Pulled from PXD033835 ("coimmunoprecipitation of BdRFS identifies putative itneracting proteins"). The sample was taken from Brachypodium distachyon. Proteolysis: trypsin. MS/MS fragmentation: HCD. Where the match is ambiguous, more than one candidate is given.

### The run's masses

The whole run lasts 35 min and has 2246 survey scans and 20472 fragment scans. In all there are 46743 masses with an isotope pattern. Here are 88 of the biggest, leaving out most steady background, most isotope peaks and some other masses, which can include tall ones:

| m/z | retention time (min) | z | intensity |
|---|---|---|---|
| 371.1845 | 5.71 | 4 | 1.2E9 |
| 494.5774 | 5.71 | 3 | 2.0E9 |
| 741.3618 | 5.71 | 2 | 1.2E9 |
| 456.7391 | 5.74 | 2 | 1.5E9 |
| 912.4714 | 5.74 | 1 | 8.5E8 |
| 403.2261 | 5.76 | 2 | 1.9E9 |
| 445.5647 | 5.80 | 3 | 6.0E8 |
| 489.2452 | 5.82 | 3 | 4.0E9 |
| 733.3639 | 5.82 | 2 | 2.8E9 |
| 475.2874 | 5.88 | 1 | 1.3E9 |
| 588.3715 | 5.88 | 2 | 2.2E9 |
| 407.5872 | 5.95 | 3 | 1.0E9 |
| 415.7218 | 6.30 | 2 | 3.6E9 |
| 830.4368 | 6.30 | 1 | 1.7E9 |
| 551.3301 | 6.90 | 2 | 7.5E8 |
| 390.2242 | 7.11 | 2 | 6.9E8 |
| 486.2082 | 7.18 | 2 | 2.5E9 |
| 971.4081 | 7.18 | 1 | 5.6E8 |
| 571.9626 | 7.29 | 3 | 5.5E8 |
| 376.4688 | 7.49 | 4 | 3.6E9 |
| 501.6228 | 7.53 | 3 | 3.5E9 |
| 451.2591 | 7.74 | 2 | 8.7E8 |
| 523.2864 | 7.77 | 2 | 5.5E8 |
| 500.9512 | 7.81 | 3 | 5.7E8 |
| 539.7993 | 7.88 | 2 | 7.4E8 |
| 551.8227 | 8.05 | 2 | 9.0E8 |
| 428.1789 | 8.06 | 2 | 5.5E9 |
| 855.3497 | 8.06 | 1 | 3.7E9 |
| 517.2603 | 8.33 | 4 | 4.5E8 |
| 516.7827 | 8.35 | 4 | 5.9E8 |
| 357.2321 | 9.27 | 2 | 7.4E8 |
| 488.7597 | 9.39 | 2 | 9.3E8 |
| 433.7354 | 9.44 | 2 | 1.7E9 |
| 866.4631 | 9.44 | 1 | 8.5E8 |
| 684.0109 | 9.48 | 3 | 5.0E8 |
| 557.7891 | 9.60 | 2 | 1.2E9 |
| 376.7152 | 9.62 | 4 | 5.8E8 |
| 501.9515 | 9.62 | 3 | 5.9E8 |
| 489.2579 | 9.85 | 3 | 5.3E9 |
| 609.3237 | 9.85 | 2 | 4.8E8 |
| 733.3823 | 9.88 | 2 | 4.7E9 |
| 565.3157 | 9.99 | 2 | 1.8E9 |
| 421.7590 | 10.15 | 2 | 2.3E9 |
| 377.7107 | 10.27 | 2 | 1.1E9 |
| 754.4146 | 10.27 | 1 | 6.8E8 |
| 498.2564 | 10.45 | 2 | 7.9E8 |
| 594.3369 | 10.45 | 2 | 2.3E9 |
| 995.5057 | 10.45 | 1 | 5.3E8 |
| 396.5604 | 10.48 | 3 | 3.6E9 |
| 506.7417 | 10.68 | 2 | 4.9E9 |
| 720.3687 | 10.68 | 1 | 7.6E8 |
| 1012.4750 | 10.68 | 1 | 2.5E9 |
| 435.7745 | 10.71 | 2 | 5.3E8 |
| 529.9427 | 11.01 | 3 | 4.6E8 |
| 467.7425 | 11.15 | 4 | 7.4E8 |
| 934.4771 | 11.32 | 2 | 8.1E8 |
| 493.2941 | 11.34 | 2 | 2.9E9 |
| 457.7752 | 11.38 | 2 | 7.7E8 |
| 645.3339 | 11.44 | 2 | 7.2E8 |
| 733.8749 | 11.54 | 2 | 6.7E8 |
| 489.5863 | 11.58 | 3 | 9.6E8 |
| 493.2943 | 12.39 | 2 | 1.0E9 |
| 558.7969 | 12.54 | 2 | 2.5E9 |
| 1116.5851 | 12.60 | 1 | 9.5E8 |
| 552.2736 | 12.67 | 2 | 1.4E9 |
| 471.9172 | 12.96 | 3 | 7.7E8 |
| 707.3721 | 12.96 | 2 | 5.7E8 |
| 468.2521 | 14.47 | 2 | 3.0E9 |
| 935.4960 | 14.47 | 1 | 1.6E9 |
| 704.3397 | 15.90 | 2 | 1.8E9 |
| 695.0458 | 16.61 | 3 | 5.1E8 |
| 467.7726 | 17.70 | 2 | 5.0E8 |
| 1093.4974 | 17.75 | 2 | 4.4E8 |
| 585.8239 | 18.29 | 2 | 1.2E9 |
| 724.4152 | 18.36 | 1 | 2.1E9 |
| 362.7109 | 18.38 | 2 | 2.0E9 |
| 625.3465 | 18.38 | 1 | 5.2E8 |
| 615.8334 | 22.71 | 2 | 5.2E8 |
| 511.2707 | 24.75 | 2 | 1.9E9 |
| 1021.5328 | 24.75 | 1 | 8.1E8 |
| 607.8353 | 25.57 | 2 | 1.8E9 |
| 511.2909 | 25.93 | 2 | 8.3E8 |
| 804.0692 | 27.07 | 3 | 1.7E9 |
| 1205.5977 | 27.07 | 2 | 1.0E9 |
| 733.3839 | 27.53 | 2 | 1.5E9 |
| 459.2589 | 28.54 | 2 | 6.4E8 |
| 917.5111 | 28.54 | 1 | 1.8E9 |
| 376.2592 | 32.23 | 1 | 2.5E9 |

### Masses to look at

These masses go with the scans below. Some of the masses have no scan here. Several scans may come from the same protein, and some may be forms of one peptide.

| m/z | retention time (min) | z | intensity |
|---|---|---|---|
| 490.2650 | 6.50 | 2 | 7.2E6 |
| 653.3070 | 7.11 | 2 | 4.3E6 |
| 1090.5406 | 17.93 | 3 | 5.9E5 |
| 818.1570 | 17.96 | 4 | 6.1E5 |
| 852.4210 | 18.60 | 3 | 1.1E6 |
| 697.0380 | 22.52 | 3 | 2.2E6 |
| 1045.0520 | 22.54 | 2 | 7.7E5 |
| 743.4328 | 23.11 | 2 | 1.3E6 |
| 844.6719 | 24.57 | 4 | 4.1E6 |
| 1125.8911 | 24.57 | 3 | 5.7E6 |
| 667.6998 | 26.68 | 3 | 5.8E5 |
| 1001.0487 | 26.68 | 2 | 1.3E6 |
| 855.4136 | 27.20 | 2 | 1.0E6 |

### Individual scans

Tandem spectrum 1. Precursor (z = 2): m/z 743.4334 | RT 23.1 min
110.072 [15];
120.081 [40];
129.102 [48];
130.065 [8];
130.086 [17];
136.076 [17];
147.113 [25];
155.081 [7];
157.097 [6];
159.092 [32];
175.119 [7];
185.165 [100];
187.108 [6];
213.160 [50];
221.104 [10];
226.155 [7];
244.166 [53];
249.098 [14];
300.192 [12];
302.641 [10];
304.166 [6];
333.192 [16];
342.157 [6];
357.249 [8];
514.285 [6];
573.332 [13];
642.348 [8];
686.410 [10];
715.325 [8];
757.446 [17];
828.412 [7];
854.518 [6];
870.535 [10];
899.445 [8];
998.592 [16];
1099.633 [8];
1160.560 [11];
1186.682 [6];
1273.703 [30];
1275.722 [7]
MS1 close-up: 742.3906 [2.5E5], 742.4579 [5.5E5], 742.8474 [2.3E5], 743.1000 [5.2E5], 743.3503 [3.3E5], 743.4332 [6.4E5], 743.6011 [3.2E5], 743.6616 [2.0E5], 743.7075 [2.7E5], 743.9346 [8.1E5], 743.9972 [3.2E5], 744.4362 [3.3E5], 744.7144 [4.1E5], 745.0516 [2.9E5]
Best match: IVSSTGALALSEIPK (confident)
Matched peaks:
147.113 y1
244.166 y2
357.249 y3
686.410 y6
757.446 y7
870.535 y8
998.592 y10
1099.633 y11
1273.703 y13
213.160 b2
300.192 b3
129.102 y1-H2O
130.086 y1-NH3
226.155 y2-H2O
185.165 a2
187.108 internal VS

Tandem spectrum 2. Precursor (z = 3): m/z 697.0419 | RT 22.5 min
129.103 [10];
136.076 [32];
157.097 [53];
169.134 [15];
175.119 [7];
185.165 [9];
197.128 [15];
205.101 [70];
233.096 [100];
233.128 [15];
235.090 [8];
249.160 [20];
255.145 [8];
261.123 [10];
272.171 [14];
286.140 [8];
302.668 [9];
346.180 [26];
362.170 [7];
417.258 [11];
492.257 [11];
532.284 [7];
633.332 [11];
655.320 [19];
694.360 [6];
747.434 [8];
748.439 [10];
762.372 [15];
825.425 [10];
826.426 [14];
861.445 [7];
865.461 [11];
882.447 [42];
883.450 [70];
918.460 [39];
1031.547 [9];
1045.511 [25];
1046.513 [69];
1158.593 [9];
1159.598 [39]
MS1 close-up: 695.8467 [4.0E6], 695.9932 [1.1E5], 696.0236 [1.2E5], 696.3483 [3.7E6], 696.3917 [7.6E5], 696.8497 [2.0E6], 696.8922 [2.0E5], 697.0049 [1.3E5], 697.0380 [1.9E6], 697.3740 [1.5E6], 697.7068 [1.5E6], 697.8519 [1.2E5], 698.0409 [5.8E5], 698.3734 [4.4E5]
Best match: VPYTAGIGLDAIGVETDKGGR (fairly confident)
Matched peaks:
175.119 y1
417.258 y4
633.332 y6
762.372 y7
861.445 y8
918.460 y9
1031.547 y10
694.360 y14 2+
865.461 y18 2+
197.128 b2
532.284 b5
169.134 a2
286.140 internal GLD
362.170 internal PYT
136.076 imm. Y
Probable co-eluting peptide: TMLYGGIYGYPR [z=2] - b2 233.096, y2 272.171, b3 346.180, y4 492.257, y5 655.320, y7 825.425, y8 882.447, y9 1045.511, y10 1158.593

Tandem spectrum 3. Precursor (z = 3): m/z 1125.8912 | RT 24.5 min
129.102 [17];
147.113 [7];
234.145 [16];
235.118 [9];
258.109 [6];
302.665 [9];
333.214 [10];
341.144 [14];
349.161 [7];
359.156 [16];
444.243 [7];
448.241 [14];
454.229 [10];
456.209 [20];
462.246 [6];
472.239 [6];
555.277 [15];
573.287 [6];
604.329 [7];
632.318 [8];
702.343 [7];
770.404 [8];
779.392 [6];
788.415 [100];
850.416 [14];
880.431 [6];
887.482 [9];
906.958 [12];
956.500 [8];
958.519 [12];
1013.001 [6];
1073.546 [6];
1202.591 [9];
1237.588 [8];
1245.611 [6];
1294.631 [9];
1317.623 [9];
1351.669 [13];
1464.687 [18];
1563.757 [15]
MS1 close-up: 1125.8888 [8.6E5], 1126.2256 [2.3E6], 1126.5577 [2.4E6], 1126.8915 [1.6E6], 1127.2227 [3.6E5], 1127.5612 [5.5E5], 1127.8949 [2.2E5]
Best match: AGETITFKNNAGFPHNIVFDEDAVPSGVDVSK (confident)
Matched peaks:
147.113 y1
234.145 y2
333.214 y3
448.241 y4
604.329 y6
302.665 y6 2+
788.415 y8
887.482 y9
444.243 y9 2+
958.519 y10
1073.546 y11
1202.591 y12
1317.623 y13
1464.687 y14
1563.757 y15
1013.001 y19 2+
258.109 b3
359.156 b4
472.239 b5
573.287 b6
1351.669 b13
850.416 b16 2+
906.958 b17 2+
956.500 b18 2+
1294.631 b24 2+
129.102 y1-H2O
770.404 y8-H2O
341.144 b4-H2O
454.229 b5-H2O
555.277 b6-H2O
702.343 b7-H2O
235.118 internal PH
349.161 internal PHN
456.209 internal PSGVD
462.246 internal PHNI

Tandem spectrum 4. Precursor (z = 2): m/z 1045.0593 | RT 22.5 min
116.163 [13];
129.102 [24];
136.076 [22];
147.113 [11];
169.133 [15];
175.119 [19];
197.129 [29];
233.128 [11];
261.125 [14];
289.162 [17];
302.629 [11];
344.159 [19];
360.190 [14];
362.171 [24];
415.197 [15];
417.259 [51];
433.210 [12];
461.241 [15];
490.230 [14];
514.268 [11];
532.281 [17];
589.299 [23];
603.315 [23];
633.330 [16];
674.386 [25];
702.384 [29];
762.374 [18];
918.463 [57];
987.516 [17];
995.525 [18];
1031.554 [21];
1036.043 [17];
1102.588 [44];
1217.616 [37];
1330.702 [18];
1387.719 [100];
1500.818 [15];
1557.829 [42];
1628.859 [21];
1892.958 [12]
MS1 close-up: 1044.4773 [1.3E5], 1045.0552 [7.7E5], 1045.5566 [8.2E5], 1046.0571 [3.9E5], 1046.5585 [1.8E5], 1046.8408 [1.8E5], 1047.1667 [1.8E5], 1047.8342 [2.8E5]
Same neutral mass as scan 2, in a different charge state and at about the same time. The peaks in common include scan 2's b2, b5, y1, y4, y6, y7, y9 and y10.
Best match: VPYTAGIGLDAIGVETDKGGR (fairly confident)
Matched peaks:
175.119 y1
289.162 y3
417.259 y4
633.330 y6
762.374 y7
918.463 y9
1031.554 y10
1102.588 y11
1217.616 y12
1330.702 y13
1387.719 y14
1500.818 y15
1628.859 y17
1892.958 y19
995.525 y20 2+
197.129 b2
360.190 b3
461.241 b4
532.281 b5
589.299 b6
702.384 b7
987.516 b10
1557.829 b16
514.268 b5-H2O
169.133 a2
674.386 a7
1036.043 prec-H2O 2+
233.128 internal PY-CO
261.125 internal PY
344.159 internal PYT-H2O
362.171 internal PYT
433.210 internal PYTA
490.230 internal PYTAG
603.315 internal PYTAGI
136.076 imm. Y

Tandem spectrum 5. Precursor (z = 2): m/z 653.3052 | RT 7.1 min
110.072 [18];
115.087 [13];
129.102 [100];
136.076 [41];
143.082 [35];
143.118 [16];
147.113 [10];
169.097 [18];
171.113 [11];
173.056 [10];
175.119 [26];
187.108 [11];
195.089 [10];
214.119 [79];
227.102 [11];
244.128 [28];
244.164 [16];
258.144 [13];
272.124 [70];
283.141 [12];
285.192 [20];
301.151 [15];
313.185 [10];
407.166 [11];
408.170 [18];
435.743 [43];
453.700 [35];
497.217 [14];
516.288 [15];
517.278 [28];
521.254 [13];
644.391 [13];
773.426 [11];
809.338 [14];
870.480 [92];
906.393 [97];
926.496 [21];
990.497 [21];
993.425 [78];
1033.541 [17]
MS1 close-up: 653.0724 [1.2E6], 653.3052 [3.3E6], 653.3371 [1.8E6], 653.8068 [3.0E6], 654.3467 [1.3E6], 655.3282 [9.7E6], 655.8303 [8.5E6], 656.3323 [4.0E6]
Best match: AAAVSPGC[Carbamidomethyl]C[Carbamidomethyl]SGIR (confident)
Matched peaks:
175.119 y1
809.338 y7
906.393 y8
453.700 y8 2+
993.425 y9
497.217 y9 2+
143.082 b2
214.119 b3
313.185 b4
115.087 a2
285.192 a4
258.144 internal AVS

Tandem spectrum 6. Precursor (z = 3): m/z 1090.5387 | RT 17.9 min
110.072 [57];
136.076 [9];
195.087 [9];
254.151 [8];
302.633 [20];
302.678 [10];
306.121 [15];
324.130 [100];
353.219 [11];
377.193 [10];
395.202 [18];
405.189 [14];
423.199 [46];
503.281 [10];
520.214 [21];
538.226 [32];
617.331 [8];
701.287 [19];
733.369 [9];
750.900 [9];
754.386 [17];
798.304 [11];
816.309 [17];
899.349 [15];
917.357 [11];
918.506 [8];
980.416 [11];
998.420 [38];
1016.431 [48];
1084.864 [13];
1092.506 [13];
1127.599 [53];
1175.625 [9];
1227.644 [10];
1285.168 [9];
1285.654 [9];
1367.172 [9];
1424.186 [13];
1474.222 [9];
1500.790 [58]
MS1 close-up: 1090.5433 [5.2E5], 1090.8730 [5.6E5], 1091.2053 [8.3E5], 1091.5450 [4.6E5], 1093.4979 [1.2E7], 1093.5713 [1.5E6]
Best match: EGHVDYDTVPGVVYTHPEVASVGKTEEQVK (fairly confident)
Matched peaks:
503.281 y4
733.369 y6
1175.625 y11
1500.790 y14
750.900 y14 2+
1127.599 y21 2+
1227.644 y23 2+
1285.168 y24 2+
1424.186 y26 2+
324.130 b3
423.199 b4
538.226 b5
701.287 b6
816.309 b7
917.357 b8
1016.431 b9
306.121 b3-H2O
405.189 b4-H2O
520.214 b5-H2O
798.304 b7-H2O
899.349 b8-H2O
998.420 b9-H2O
395.202 a4
1084.864 prec-NH3 3+
195.087 internal GH
254.151 internal VPG
353.219 internal VPGV
617.331 internal PGVVYT
110.072 imm. H
136.076 imm. Y

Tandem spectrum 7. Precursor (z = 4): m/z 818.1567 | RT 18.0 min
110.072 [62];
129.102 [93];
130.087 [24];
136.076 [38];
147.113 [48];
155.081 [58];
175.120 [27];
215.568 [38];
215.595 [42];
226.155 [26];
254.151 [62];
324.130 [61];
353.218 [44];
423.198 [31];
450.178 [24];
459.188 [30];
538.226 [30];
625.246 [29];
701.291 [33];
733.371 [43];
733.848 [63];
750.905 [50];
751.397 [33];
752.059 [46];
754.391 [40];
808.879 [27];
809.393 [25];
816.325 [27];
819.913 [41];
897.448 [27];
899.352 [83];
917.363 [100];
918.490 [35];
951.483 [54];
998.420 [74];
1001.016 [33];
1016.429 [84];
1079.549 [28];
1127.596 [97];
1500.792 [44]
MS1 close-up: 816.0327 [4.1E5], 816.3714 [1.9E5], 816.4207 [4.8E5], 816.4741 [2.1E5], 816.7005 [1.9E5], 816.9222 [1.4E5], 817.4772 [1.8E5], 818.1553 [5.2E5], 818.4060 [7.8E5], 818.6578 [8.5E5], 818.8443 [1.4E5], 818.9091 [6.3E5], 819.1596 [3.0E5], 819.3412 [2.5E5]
The same neutral mass as scan 6, in a different charge state and at about the same time. Recurring here: scan 6's b5, b6, b8, b9, y6, y14, y14 2+ and y21 2+.
Best match: EGHVDYDTVPGVVYTHPEVASVGKTEEQVK (fairly confident)
Matched peaks:
147.113 y1
733.371 y6
918.490 y8
1500.792 y14
750.905 y14 2+
951.483 y17 2+
1001.016 y18 2+
1127.596 y21 2+
752.059 y21 3+
324.130 b3
423.198 b4
538.226 b5
701.291 b6
917.363 b8
459.188 b8 2+
1016.429 b9
129.102 y1-H2O
130.087 y1-NH3
899.352 b8-H2O
450.178 b8-H2O 2+
998.420 b9-H2O
155.081 internal PG
254.151 internal VPG
353.218 internal VPGV
110.072 imm. H
136.076 imm. Y

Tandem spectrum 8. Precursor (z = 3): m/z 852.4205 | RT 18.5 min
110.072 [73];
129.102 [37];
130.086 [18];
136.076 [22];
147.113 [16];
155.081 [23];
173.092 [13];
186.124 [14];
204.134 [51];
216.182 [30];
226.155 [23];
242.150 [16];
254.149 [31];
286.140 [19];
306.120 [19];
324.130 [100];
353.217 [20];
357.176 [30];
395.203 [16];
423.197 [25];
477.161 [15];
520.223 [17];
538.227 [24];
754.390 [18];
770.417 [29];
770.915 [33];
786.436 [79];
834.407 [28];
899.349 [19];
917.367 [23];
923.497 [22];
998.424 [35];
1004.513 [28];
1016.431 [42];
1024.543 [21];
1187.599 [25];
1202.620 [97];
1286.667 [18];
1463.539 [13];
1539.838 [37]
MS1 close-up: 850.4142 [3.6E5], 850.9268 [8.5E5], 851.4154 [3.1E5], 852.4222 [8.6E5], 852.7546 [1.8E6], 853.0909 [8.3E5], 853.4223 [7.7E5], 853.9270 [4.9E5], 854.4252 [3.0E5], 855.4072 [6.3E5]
Against scan 6, this peptide measures about 714.35 Da lighter. Recurring here: scan 6's b3, b4, b5, b8 and b9. Shifted by that mass, divided by the ion's charge: scan 6's y14 to 786.436 (y8 here), y21 2+ to 770.417 (y15 2+ here).
Best match: EGHVDYDTVPGVVYTHPEVASVGK (confident)
Matched peaks:
147.113 y1
204.134 y2
786.436 y8
923.497 y9
1024.543 y10
1187.599 y11
1286.667 y12
1539.838 y15
770.417 y15 2+
324.130 b3
423.197 b4
538.227 b5
917.367 b8
1016.431 b9
129.102 y1-H2O
130.086 y1-NH3
186.124 y2-H2O
306.120 b3-H2O
520.223 b5-H2O
899.349 b8-H2O
998.424 b9-H2O
395.203 a4
155.081 internal PG
254.149 internal VPG
353.217 internal VPGV
110.072 imm. H
136.076 imm. Y
770.915 y15 2+ isotope

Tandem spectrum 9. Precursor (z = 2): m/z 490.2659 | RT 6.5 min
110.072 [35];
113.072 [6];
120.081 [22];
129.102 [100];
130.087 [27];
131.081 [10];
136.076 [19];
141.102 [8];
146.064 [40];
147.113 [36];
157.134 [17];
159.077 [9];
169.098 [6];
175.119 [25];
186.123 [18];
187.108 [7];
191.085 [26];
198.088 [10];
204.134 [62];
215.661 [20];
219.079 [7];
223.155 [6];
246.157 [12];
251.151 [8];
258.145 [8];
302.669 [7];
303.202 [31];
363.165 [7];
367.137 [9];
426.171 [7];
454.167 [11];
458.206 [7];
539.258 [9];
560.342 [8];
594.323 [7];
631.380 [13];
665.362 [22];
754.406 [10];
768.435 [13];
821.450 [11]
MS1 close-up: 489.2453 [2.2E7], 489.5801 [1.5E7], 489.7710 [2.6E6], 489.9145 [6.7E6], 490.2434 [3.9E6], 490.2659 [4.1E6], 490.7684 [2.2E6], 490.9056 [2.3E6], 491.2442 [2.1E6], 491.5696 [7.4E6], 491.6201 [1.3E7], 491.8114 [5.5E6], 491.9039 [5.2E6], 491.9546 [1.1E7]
Best match: ASGVAYQVGK (confident)
Matched peaks:
147.113 y1
204.134 y2
303.202 y3
594.323 y5
665.362 y6
821.450 y8
159.077 b2
129.102 y1-H2O
130.087 y1-NH3
186.123 y2-H2O
187.108 y2-NH3
198.088 b3-H2O
131.081 a2
363.165 internal AYQ
136.076 imm. Y

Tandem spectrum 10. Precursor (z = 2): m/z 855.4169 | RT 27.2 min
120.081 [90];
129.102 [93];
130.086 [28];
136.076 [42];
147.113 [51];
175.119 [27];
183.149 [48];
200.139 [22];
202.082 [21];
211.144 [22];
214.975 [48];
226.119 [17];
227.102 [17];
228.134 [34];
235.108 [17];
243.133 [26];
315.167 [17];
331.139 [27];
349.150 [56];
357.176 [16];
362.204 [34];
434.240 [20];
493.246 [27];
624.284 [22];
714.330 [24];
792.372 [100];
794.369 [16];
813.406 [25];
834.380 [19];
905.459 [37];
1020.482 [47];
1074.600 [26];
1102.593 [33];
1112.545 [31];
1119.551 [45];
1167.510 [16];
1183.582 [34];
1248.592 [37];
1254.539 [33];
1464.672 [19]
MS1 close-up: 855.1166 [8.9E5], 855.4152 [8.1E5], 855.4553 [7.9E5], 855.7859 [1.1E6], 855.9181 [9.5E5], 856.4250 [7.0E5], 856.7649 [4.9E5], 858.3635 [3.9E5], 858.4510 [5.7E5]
Best match: FSNLEVDLPAMMSQK (confident)
Matched peaks:
147.113 y1
362.204 y3
493.246 y4
624.284 y5
792.372 y7
905.459 y8
1020.482 y9
1119.551 y10
1248.592 y11
235.108 b2
349.150 b3
129.102 y1-H2O
130.086 y1-NH3
331.139 b3-H2O
183.149 internal LP-CO
200.139 internal NL-CO
202.082 internal SN
211.144 internal LP
228.134 internal NL
243.133 internal LE
315.167 internal SNL
357.176 internal NLE
120.081 imm. F

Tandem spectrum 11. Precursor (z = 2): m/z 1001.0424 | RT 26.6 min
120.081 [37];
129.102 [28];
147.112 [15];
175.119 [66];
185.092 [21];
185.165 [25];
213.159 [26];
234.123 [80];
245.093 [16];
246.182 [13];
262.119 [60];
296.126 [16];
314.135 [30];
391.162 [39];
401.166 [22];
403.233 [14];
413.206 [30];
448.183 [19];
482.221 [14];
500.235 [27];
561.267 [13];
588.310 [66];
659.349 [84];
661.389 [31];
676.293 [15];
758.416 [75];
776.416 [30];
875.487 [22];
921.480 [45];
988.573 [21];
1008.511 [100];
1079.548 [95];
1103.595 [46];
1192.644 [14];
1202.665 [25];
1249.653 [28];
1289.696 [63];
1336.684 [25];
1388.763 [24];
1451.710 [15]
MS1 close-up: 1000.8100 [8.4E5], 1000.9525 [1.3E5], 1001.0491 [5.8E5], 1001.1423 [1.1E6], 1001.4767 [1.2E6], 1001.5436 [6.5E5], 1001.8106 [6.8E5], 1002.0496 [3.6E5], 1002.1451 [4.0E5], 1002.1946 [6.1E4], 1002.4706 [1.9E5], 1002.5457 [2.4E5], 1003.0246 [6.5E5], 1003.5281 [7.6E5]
Best match: LVSPSEVSVDLVDGGSTIVK (confident)
Matched peaks:
147.112 y1
246.182 y2
661.389 y7
776.416 y8
875.487 y9
988.573 y10
1103.595 y11
1202.665 y12
1289.696 y13
1388.763 y14
213.159 b2
129.102 y1-H2O
185.165 a2
296.126 internal PSE-H2O
314.135 internal PSE
401.166 internal SPSE
413.206 internal PSEV
500.235 internal PSEVS

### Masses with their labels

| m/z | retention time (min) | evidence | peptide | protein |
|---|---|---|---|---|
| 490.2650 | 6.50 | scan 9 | ASGVAYQVGK | Dihydrolipoyl dehydrogenase (I1HLI3) |
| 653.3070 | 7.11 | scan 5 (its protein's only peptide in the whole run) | AAAVSPGC[Carbamidomethyl]C[Carbamidomethyl]SGIR | Non-specific lipid-transfer protein (I1IV08) (rests on one peptide) |
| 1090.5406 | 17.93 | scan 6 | EGHVDYDTVPGVVYTHPEVASVGKTEEQVK | Dihydrolipoyl dehydrogenase (I1HLI3) |
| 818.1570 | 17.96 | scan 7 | EGHVDYDTVPGVVYTHPEVASVGKTEEQVK | Dihydrolipoyl dehydrogenase (I1HLI3) |
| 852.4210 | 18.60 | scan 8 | EGHVDYDTVPGVVYTHPEVASVGK | Dihydrolipoyl dehydrogenase (I1HLI3) |
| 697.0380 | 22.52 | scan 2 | VPYTAGIGLDAIGVETDKGGR | Dihydrolipoyl dehydrogenase (I1HLI3) |
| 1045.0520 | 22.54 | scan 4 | VPYTAGIGLDAIGVETDKGGR | Dihydrolipoyl dehydrogenase (I1HLI3) |
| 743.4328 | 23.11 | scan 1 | IVSSTGALALSEIPK | Dihydrolipoyl dehydrogenase (I1HLI3) |
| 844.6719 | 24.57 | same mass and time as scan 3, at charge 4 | AGETITFKNNAGFPHNIVFDEDAVPSGVDVSK | Plastocyanin (I1H252) |
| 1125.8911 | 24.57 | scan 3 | AGETITFKNNAGFPHNIVFDEDAVPSGVDVSK | Plastocyanin (I1H252) |
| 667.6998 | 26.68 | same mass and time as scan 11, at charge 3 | LVSPSEVSVDLVDGGSTIVK | Dihydrolipoyl dehydrogenase (I1HLI3) |
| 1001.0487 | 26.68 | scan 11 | LVSPSEVSVDLVDGGSTIVK | Dihydrolipoyl dehydrogenase (I1HLI3) |
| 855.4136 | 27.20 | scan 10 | FSNLEVDLPAMMSQK | Dihydrolipoyl dehydrogenase (I1HLI3) |

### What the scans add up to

- Scans 1, 2, 4, 6, 7, 8, 9, 10 and 11: 7 peptides of Dihydrolipoyl dehydrogenase (LOC100830109, I1HLI3). These scans cover residues 109-123, 152-171, 196-210, 310-330 and 375-414 of its 502 residues.